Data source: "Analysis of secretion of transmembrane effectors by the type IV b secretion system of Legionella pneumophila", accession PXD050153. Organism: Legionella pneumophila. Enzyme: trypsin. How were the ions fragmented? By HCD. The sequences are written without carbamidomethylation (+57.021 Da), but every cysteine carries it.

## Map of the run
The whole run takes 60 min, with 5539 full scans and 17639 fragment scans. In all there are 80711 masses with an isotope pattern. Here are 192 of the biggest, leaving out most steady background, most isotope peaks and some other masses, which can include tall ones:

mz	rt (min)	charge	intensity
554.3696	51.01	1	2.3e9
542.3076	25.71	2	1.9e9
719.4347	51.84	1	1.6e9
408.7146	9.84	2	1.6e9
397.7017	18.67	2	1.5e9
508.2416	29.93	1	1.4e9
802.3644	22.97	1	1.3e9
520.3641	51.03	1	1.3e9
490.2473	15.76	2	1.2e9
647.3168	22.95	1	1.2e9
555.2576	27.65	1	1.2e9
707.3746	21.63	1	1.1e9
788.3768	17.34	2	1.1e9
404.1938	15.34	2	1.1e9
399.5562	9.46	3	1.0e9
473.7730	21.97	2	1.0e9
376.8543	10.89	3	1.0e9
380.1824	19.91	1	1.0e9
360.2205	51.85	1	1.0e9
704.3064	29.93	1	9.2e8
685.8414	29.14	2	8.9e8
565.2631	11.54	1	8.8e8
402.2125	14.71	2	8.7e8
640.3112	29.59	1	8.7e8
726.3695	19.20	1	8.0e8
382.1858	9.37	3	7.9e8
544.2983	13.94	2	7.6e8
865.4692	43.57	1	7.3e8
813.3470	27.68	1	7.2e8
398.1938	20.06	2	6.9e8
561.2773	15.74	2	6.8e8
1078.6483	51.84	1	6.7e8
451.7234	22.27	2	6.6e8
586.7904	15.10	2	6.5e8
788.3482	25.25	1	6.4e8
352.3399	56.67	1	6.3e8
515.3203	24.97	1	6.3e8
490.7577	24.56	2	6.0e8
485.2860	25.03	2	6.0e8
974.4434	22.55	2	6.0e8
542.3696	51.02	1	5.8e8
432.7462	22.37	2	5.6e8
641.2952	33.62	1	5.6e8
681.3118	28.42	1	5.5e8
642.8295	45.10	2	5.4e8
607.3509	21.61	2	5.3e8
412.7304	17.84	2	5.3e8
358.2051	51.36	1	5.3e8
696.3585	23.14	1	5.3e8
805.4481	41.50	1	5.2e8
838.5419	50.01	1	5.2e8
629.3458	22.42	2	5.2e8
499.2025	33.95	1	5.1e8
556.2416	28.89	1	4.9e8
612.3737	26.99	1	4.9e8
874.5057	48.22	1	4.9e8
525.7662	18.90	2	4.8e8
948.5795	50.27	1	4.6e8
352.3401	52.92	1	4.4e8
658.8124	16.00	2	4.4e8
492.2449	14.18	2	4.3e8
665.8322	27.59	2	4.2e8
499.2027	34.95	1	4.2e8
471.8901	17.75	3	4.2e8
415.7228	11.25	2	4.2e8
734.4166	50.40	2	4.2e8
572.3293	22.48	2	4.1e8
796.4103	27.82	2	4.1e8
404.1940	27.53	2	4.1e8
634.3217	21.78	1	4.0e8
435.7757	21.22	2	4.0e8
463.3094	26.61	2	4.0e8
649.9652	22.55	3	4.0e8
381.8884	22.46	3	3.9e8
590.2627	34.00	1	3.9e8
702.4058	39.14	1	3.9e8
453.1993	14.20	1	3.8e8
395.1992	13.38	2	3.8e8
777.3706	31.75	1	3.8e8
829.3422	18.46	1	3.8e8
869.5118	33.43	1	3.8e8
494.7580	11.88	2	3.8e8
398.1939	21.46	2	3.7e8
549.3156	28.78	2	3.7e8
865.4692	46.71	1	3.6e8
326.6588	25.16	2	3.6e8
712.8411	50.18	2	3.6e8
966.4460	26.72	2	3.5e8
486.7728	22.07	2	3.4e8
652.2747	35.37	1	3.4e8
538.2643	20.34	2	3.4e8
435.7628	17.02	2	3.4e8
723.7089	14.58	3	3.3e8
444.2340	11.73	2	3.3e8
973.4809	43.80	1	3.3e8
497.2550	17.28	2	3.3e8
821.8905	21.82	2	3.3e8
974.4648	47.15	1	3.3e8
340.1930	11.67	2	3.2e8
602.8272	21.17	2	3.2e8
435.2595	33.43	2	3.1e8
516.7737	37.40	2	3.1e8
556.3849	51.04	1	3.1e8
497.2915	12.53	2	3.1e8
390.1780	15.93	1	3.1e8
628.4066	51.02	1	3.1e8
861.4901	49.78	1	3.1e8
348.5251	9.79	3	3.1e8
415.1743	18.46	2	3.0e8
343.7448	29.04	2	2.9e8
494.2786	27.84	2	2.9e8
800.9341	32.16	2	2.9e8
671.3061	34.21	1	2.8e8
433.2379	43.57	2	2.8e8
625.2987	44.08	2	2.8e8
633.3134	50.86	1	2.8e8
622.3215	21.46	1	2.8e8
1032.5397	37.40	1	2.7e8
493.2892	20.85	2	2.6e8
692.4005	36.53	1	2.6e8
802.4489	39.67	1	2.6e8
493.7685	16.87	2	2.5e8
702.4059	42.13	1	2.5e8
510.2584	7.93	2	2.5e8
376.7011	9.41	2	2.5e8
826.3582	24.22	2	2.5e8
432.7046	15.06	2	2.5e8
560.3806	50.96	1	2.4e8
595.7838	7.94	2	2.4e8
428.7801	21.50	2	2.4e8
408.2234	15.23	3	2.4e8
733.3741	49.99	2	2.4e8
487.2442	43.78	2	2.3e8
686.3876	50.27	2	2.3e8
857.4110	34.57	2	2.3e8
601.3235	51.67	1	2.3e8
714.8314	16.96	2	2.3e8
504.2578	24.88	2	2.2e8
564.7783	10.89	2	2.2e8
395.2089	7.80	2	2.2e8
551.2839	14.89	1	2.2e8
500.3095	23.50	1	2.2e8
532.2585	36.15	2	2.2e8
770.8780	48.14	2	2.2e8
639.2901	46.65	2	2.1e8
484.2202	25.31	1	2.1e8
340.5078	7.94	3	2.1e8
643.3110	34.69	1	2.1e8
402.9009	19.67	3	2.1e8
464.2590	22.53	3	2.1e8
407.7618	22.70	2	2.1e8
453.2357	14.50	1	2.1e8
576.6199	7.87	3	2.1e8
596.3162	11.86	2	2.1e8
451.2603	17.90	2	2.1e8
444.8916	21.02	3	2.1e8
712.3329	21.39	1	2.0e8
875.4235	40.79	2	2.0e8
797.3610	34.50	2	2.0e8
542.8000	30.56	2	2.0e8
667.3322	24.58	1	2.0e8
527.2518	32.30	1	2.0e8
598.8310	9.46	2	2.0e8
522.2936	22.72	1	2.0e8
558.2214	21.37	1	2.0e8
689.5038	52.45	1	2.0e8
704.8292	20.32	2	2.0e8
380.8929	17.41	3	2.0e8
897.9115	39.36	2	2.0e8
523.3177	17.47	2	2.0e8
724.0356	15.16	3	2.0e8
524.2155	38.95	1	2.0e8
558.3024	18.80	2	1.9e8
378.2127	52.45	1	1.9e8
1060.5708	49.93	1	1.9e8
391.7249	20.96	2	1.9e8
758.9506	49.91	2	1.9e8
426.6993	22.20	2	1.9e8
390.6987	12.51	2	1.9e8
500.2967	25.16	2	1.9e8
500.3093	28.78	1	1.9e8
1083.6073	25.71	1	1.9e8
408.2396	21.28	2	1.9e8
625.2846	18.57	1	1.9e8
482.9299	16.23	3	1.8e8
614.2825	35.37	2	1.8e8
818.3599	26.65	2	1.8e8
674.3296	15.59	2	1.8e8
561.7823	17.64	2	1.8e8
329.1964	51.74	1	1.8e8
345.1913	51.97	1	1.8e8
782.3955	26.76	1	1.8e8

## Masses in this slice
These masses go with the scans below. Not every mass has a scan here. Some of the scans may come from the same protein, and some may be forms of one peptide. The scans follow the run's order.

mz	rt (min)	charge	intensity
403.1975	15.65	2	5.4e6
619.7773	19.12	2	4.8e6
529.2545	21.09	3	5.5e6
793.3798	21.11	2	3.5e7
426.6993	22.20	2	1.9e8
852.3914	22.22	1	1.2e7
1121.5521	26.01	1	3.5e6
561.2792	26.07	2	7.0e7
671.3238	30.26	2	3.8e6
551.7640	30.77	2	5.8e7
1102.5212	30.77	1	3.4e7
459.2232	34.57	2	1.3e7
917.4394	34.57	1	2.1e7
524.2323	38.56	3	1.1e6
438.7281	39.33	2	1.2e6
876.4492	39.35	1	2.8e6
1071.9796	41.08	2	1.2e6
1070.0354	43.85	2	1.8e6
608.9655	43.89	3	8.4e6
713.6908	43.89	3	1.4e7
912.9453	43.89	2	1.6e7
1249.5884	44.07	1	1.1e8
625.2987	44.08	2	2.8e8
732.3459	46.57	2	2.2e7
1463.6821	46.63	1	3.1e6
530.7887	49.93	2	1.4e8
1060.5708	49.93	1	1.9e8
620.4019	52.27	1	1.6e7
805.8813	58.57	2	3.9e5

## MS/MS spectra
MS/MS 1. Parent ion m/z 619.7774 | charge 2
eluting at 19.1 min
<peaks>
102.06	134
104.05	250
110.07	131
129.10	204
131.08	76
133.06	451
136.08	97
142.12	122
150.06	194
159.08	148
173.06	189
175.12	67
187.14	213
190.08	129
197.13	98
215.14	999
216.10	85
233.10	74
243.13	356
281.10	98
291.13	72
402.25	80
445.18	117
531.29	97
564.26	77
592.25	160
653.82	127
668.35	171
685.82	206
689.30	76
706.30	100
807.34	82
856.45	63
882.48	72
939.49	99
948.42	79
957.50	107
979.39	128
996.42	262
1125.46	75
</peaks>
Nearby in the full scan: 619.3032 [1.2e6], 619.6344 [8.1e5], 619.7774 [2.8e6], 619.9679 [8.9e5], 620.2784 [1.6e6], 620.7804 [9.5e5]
Ranking:
1. LEGSYHFNTGN [99%]
Fragment assignments:
E immonium 102.06
H immonium 110.07
internal TG-CO 131.08
y1 133.06
Y immonium 136.08
internal TG 159.08
y2-NH3 173.06
y2 190.08
a2 215.14
internal NT 216.10
b2 243.13
y3 291.13
internal GSYH 445.18
y6 689.30
b8 948.42
y9-NH3 979.39
y9 996.42
y10 1125.46

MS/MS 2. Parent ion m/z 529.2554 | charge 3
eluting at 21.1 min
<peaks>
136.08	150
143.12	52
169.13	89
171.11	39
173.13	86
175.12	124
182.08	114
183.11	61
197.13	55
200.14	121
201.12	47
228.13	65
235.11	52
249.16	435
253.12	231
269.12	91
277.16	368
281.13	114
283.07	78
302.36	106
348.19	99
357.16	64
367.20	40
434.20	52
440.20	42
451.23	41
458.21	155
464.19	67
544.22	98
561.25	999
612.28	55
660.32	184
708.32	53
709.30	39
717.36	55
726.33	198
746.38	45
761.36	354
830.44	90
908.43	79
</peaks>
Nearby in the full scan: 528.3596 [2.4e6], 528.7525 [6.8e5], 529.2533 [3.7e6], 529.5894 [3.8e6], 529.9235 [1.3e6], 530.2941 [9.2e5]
Ranking:
1. PVCTPGNVTVPCER [99%]
Fragment assignments:
a2 169.13
internal VT-CO 173.13
y1 175.12
internal VT-H2O 183.11
b2 197.13
internal VT 201.12
internal PGN 269.12
y4^2 281.13
b3 357.16
b4-H2O 440.20
b4 458.21
y3 464.19
y4-NH3 544.22
y4 561.25
b6 612.28
y5 660.32
b7-H2O 708.32
b7-NH3 709.30
b7 726.33
y6 761.36
b9-H2O 908.43

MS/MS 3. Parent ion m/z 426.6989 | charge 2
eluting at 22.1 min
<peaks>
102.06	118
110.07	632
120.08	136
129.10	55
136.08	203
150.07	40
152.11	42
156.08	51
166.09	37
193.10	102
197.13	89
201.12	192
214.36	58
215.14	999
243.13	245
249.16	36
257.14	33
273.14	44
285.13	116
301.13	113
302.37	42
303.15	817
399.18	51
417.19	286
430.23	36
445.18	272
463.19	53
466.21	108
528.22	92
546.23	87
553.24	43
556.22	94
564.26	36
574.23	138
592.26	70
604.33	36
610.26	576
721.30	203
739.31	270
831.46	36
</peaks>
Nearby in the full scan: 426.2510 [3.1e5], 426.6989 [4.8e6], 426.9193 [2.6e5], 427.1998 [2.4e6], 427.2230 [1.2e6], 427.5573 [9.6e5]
Relative to scan 1, this peptide measures about 386.16 Da lighter. Recurring here: scan 1's b2. Moved by the same mass: that scan's y6 to 303.15 (y2 here), y9 to 610.26 (y5 here), y10 to 739.31 (y6 here).
Ranking:
1. LEGSYHF [99%]
Fragment assignments:
E immonium 102.06
H immonium 110.07
F immonium 120.08
Y immonium 136.08
y1 166.09
a2 215.14
b2 243.13
internal YH-CO 273.14
y2-H2O 285.13
internal YH 301.13
y2 303.15
internal GSYH 445.18
y3 466.21
y4 553.24
y5-H2O 592.26
y5 610.26
y6-H2O 721.30
y6 739.31

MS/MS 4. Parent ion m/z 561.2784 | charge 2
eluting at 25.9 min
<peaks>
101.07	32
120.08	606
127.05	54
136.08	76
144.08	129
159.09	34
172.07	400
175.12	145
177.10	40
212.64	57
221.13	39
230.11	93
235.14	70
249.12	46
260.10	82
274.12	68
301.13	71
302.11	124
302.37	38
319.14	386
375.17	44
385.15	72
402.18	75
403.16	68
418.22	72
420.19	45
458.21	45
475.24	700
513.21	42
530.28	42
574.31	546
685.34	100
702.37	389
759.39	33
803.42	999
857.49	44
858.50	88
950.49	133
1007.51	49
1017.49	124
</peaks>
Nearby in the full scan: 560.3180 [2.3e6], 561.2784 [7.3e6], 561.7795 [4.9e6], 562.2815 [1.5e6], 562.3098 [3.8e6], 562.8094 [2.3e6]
Ranking:
1. NGFTQVGGWR [99%]
Fragment assignments:
Q immonium 101.07
F immonium 120.08
a2 144.08
W immonium 159.09
b2 172.07
y1 175.12
internal FT-CO 221.13
internal TQ 230.11
internal FT 249.12
b3-H2O 301.13
b3-NH3 302.11
b3 319.14
b4-H2O 402.18
b4-NH3 403.16
y3 418.22
b4 420.19
y4-NH3 458.21
y4 475.24
y5 574.31
y6-NH3 685.34
y6 702.37
y7 803.42
y8 950.49
y9 1007.51

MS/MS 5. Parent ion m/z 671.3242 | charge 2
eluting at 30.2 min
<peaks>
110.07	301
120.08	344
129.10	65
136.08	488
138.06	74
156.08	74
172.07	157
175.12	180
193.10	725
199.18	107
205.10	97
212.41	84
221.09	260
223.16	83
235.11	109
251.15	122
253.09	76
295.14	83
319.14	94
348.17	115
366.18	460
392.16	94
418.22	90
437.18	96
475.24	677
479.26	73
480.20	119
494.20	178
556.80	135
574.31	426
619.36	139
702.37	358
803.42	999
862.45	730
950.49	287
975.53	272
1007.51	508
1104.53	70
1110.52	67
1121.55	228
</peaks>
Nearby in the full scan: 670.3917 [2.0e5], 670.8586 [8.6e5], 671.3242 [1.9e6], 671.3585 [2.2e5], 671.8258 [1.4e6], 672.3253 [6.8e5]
Relative to scan 4, this peptide measures about 220.09 Da heavier. The peaks in common include scan 4's y1, y3, y4, y5, y6, y7, y8 and y9. Shifted by that mass: that scan's b2 to 392.16 (b4 here).
Ranking:
1. GYNGFTQVGGWR [99%]
Fragment assignments:
F immonium 120.08
Y immonium 136.08
internal NG 172.07
y1 175.12
a2 193.10
internal GF 205.10
b2 221.09
internal NGF 319.14
b4 392.16
y3 418.22
y4 475.24
y5 574.31
y6 702.37
y7 803.42
y8 950.49
y9 1007.51
y10-NH3 1104.53
y10 1121.55

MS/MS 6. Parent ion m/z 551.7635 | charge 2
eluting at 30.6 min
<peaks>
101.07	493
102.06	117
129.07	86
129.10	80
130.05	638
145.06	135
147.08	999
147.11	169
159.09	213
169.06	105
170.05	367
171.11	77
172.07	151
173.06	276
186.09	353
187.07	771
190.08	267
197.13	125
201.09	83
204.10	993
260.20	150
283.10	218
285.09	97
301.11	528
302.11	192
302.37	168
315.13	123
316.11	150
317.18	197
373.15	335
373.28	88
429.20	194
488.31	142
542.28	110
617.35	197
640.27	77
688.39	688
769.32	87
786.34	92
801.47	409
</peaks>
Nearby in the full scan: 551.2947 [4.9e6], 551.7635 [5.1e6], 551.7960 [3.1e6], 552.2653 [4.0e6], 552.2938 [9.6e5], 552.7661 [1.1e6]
Ranking:
1. WDAVNAELGQ [99%]
Fragment assignments:
Q immonium 101.07
E immonium 102.06
y1-H2O 129.07
y1-NH3 130.05
y1 147.08
W immonium 159.09
internal AV 171.11
y2-H2O 186.09
y2-NH3 187.07
internal AE 201.09
y2 204.10
b2 302.11
internal NAE 315.13
y3 317.18
b3 373.15
y4-NH3 429.20
b6-NH3 640.27
b7-NH3 769.32
b7 786.34

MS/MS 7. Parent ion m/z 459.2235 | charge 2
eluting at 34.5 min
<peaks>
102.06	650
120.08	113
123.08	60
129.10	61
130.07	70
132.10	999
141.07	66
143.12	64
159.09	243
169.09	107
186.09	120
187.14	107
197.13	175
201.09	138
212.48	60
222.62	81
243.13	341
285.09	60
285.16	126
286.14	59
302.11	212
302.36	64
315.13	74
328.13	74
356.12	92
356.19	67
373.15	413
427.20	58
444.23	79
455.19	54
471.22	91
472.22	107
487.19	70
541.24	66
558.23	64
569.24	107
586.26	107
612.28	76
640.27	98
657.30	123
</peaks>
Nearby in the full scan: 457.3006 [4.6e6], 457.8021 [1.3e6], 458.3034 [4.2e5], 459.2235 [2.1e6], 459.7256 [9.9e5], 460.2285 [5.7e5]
Compared with scan 6, the neutral mass is about 185.08 Da lighter. Shared peaks include scan 6's b2 and b3. Moved by the same mass: scan 6's y3 to 132.10 (y1 here).
Ranking:
1. WDAVNAEL [99%]
Fragment assignments:
E immonium 102.06
y1 132.10
W immonium 159.09
internal NA 186.09
internal AE 201.09
y2-H2O 243.13
internal AVN 285.16
internal DAV 286.14
b2 302.11
internal NAE 315.13
internal AVNA 356.19
b3 373.15
a4 444.23
b4 472.22
b5-NH3 569.24
b5 586.26
b6-NH3 640.27
b6 657.30

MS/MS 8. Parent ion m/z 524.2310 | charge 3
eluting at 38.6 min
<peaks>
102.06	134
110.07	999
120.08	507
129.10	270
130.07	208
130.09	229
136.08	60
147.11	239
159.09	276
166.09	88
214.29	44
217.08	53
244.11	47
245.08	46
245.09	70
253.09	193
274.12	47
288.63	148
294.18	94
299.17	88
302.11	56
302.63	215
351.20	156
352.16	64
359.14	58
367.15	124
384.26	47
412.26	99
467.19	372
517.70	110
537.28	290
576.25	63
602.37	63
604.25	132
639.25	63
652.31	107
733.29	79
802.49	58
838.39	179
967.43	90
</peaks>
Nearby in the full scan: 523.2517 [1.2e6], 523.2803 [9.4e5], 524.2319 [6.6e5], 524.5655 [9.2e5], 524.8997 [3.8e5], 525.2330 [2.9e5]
Ranking:
1. HDVDHEWDWGFK [99%]
Fragment assignments:
E immonium 102.06
H immonium 110.07
F immonium 120.08
y1-H2O 129.10
y1-NH3 130.09
y1 147.11
W immonium 159.09
internal WG 244.11
b2 253.09
internal WD-CO 274.12
y2 294.18
internal WD 302.11
b5^2 302.63
y3 351.20
b3 352.16
internal DWG 359.14
b6^2 367.15
b4 467.19
b8^2 517.70
y4 537.28
a5 576.25
b5 604.25
b10^2 639.25
y5 652.31
b6 733.29
y6 838.39
y7 967.43

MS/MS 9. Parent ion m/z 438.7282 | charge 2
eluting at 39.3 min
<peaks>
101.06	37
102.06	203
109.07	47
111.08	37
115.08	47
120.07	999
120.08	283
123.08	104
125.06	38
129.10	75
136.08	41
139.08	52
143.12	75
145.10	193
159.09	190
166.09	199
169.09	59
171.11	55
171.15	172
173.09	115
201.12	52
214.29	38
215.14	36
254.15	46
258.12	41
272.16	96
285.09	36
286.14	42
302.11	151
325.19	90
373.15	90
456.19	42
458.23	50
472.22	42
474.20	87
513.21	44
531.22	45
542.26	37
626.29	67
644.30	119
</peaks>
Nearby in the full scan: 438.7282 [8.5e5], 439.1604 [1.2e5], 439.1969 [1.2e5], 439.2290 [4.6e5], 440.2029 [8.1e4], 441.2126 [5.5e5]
Ranking:
1. TAWDIGIT [95%]
Fragment assignments:
y1-H2O 102.06
y1 120.07
internal IG-CO 143.12
a2 145.10
W immonium 159.09
internal IG 171.11
b2 173.09
y2-H2O 215.14
internal AW 258.12
y3-H2O 272.16
internal DIG 286.14
internal WD 302.11
internal AWD 373.15
b4-H2O 456.19
internal WDIG 472.22
b4 474.20
b6-H2O 626.29
b6 644.30

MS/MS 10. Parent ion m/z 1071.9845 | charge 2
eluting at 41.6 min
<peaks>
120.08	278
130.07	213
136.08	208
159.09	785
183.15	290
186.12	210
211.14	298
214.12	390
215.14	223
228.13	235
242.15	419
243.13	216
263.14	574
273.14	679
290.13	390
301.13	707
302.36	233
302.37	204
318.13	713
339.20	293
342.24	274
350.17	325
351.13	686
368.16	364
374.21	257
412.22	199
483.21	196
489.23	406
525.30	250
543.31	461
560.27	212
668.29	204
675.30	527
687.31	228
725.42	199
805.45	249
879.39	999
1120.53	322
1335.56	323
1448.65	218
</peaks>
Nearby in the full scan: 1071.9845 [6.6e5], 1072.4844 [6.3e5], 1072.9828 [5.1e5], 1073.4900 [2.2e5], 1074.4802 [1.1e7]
Ranking:
1. LEGSYHFNTGNDINVNWY [90%]
Fragment assignments:
F immonium 120.08
Y immonium 136.08
W immonium 159.09
a2 215.14
b2 243.13
y2 368.16
b12^2 668.29
b6 687.31
b12 1335.56
b13 1448.65

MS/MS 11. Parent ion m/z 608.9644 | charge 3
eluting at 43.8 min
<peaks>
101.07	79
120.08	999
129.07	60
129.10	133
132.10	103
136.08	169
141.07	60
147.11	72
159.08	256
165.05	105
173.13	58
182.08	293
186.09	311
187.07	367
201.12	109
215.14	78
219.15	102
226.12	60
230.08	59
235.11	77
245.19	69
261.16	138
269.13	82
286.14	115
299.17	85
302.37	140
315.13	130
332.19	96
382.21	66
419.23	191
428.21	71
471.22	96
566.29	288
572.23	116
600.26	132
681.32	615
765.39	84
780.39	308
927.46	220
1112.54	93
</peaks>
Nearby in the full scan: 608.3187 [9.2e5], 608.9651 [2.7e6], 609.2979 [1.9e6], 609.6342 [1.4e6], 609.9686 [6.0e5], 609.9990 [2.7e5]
Ranking:
1. DAVNAELGQFVDFSANK [99%]
Fragment assignments:
Q immonium 101.07
F immonium 120.08
y1-H2O 129.10
y1 147.11
a2 159.08
internal NA 186.09
b2 187.07
internal FS 235.11
y2 261.16
b3 286.14
internal LGQ 299.17
internal NAE 315.13
y3 332.19
y4 419.23
internal NAEL 428.21
b5 471.22
y5 566.29
b6 600.26
y6 681.32
y7 780.39
y8 927.46
y10 1112.54

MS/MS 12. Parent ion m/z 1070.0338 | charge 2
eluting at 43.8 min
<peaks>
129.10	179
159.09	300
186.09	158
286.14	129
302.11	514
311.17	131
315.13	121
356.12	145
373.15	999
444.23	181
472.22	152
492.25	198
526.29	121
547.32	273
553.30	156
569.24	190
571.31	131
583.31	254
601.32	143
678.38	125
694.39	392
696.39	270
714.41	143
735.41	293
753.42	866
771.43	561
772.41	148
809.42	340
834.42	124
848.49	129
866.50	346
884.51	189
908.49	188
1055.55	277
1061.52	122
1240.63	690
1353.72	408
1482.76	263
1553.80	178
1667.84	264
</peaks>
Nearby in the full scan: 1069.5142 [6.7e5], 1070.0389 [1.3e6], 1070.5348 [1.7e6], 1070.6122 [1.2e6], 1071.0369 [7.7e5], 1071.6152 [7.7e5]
Against scan 6, this peptide measures about 1036.54 Da heavier. Recurring here: scan 6's b2 and b3. Shifted by that mass: that scan's y2 to 1240.63 (y11 here), y3 to 1353.72 (y12 here).
Ranking:
1. WDAVNAELGQFVDFSANKK [99%]
Fragment assignments:
y1-H2O 129.10
W immonium 159.09
internal NA 186.09
internal DAV 286.14
b2 302.11
internal NAE 315.13
b3 373.15
a4 444.23
b4 472.22
y5 547.32
b5-NH3 569.24
y10-H2O^2 583.31
y6 694.39
y7 809.42
y15^2 834.42
y8 908.49
y9 1055.55
precursor-NH3^2 1061.52
y11 1240.63
y12 1353.72
y13 1482.76
y14 1553.80
y15 1667.84

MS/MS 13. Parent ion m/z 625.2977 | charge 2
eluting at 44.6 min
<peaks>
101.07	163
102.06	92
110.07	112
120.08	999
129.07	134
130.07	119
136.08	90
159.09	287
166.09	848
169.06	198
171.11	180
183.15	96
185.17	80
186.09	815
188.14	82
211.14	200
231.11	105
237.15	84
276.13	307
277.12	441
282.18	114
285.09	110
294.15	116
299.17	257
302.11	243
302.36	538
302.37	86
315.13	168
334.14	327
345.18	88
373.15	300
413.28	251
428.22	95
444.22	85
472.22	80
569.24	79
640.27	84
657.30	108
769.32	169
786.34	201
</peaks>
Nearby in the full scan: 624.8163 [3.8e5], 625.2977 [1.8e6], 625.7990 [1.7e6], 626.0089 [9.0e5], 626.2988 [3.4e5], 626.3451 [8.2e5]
Compared with scan 6, this peptide measures about 147.07 Da heavier. The peaks in common include that scan's b2, b3 and b7. Shifted by that mass: scan 6's y1 to 294.15 (y2 here).
Ranking:
1. WDAVNAELGQF [99%]
Fragment assignments:
Q immonium 101.07
E immonium 102.06
F immonium 120.08
W immonium 159.09
y1 166.09
internal AV 171.11
internal NA 186.09
y2-H2O 276.13
y2-NH3 277.12
y2 294.15
internal LGQ 299.17
b2 302.11
internal NAE 315.13
y3-NH3 334.14
b3 373.15
internal NAEL 428.22
a4 444.22
b4 472.22
b5-NH3 569.24
b6-NH3 640.27
b6 657.30
b7-NH3 769.32
b7 786.34

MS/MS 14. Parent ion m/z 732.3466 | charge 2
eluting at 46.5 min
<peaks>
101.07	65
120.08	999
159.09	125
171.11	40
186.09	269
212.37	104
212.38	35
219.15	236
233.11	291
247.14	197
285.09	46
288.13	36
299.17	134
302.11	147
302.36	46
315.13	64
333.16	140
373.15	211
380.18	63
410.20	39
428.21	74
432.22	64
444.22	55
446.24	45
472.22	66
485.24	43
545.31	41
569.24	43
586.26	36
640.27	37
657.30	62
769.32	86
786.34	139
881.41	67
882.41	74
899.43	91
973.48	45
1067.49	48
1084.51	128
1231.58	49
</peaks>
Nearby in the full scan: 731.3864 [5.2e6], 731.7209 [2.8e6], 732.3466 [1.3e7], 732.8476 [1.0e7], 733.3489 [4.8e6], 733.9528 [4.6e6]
Relative to scan 13, the neutral mass is about 214.10 Da heavier. Recurring here: scan 13's b2, b3, b4, b6 and b7. Shifted by that mass: scan 13's y1 to 380.18 (y3 here).
Ranking:
1. WDAVNAELGQFVD [99%]
Fragment assignments:
Q immonium 101.07
F immonium 120.08
W immonium 159.09
internal AV 171.11
internal NA 186.09
internal FV-CO 219.15
y2 233.11
internal FV 247.14
internal LGQ 299.17
b2 302.11
internal NAE 315.13
internal GQF 333.16
b3 373.15
y3 380.18
internal NAEL 428.21
internal GQFV 432.22
a4 444.22
internal LGQF 446.24
b4 472.22
b5-NH3 569.24
b5 586.26
b6-NH3 640.27
b6 657.30
b7-NH3 769.32
b7 786.34
b8-H2O 881.41
b8-NH3 882.41
b8 899.43
b10-NH3 1067.49
b10 1084.51
b11 1231.58

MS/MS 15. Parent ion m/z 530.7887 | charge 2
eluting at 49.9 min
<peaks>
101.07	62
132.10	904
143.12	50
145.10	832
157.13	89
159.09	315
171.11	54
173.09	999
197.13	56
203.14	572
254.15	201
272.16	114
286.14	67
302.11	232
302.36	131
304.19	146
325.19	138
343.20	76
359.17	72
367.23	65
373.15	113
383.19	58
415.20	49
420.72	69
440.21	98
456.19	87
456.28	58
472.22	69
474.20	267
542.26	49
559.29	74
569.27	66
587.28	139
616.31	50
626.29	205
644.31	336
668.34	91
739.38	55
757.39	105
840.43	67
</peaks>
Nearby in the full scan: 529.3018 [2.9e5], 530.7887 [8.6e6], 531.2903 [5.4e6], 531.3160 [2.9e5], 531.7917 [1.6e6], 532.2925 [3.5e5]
Against scan 9, the neutral mass is about 184.12 Da heavier. Shared peaks include that scan's b2, b4 and b6. Moved by the same mass: scan 9's y1 to 304.19 (y3 here).
Ranking:
1. TAWDIGITAL [99%]
Fragment assignments:
y1 132.10
internal IG-CO 143.12
a2 145.10
W immonium 159.09
internal IG 171.11
b2 173.09
y2 203.14
internal GIT-H2O 254.15
internal GIT 272.16
internal DIG 286.14
internal WD 302.11
y3 304.19
internal GITA 343.20
b3 359.17
internal AWD 373.15
internal WDI 415.20
b4-H2O 456.19
y5-H2O 456.28
internal WDIG 472.22
b4 474.20
a5 559.29
b5-H2O 569.27
b5 587.28
a6 616.31
b6-H2O 626.29
b6 644.31
b7-H2O 739.38
b7 757.39
b8-H2O 840.43

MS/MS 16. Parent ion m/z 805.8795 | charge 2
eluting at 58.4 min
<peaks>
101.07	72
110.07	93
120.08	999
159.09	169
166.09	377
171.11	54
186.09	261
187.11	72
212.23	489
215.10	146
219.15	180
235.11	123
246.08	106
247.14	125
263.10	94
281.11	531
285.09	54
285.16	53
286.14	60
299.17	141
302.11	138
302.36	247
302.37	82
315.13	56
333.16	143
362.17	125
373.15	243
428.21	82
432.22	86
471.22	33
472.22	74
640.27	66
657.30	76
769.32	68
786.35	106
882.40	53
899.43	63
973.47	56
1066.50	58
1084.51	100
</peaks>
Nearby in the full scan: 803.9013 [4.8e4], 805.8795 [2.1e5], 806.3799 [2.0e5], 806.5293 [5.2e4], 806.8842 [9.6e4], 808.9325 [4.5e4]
Compared with scan 14, the neutral mass is about 147.07 Da heavier. Recurring here: that scan's b2, b3, b4, b6, b7, b8 and b10.
Ranking:
1. WDAVNAELGQFVDF [99%]
Fragment assignments:
Q immonium 101.07
F immonium 120.08
W immonium 159.09
y1 166.09
internal AV 171.11
internal NA 186.09
internal VD-CO 187.11
internal VD 215.10
internal FV-CO 219.15
internal FV 247.14
y2-H2O 263.10
y2 281.11
internal AVN 285.16
internal DAV 286.14
internal LGQ 299.17
b2 302.11
internal NAE 315.13
internal GQF 333.16
y3-H2O 362.17
b3 373.15
internal NAEL 428.21
internal GQFV 432.22
b4 472.22
b6-NH3 640.27
b6 657.30
b7-NH3 769.32
b7 786.35
b8-NH3 882.40
b8 899.43
b10-H2O 1066.50
b10 1084.51

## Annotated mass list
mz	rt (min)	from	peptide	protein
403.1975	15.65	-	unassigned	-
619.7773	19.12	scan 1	LEGSYHFNTGN	Major outer membrane protein (Q5ZRC1)
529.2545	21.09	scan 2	PVCTPGNVTVPCER	Major outer membrane protein (Q5ZRC1)
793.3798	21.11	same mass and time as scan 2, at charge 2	PVCTPGNVTVPCER	Major outer membrane protein (Q5ZRC1)
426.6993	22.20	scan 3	LEGSYHF	Major outer membrane protein (Q5ZRC1)
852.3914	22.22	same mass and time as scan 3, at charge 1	LEGSYHF	Major outer membrane protein (Q5ZRC1)
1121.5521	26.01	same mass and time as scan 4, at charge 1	NGFTQVGGWR	Major outer membrane protein (Q5ZRC1)
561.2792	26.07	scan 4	NGFTQVGGWR	Major outer membrane protein (Q5ZRC1)
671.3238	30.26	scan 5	GYNGFTQVGGWR	Major outer membrane protein (Q5ZRC1)
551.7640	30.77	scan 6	WDAVNAELGQ	Major outer membrane protein (Q5ZRC1)
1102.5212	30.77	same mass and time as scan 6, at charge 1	WDAVNAELGQ	Major outer membrane protein (Q5ZRC1)
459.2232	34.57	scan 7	WDAVNAEL	Major outer membrane protein (Q5ZRC1)
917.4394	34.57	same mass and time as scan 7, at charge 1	WDAVNAEL	Major outer membrane protein (Q5ZRC1)
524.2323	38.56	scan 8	HDVDHEWDWGFK	Major outer membrane protein (Q5ZRC1)
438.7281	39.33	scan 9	TAWDIGIT	Major outer membrane protein (Q5ZRC1)
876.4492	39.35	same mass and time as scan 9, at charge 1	TAWDIGIT	Major outer membrane protein (Q5ZRC1)
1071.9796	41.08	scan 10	LEGSYHFNTGNDINVNWY	Major outer membrane protein (Q5ZRC1)
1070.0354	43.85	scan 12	WDAVNAELGQFVDFSANKK	Major outer membrane protein (Q5ZRC1)
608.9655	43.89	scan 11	DAVNAELGQFVDFSANK	Major outer membrane protein (Q5ZRC1)
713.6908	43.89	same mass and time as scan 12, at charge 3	WDAVNAELGQFVDFSANKK	Major outer membrane protein (Q5ZRC1)
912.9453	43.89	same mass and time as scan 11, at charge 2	DAVNAELGQFVDFSANK	Major outer membrane protein (Q5ZRC1)
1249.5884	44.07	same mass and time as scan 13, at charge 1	WDAVNAELGQF	Major outer membrane protein (Q5ZRC1)
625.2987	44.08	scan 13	WDAVNAELGQF	Major outer membrane protein (Q5ZRC1)
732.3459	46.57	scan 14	WDAVNAELGQFVD	Major outer membrane protein (Q5ZRC1)
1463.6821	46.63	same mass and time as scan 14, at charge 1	WDAVNAELGQFVD	Major outer membrane protein (Q5ZRC1)
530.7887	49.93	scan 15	TAWDIGITAL	Major outer membrane protein (Q5ZRC1)
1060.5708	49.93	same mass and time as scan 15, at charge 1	TAWDIGITAL	Major outer membrane protein (Q5ZRC1)
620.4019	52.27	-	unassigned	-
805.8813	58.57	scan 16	WDAVNAELGQFVDF	Major outer membrane protein (Q5ZRC1)

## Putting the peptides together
- Scans 1, 2, 3, 4, 5, 6, 7, 8, 9, 10, 11, 12, 13, 14, 15 and 16: 16 peptides of Major outer membrane protein (lpg2961, Q5ZRC1). These scans cover residues 26-49, 60-71, 74-103 and 125-143 of its 288 residues.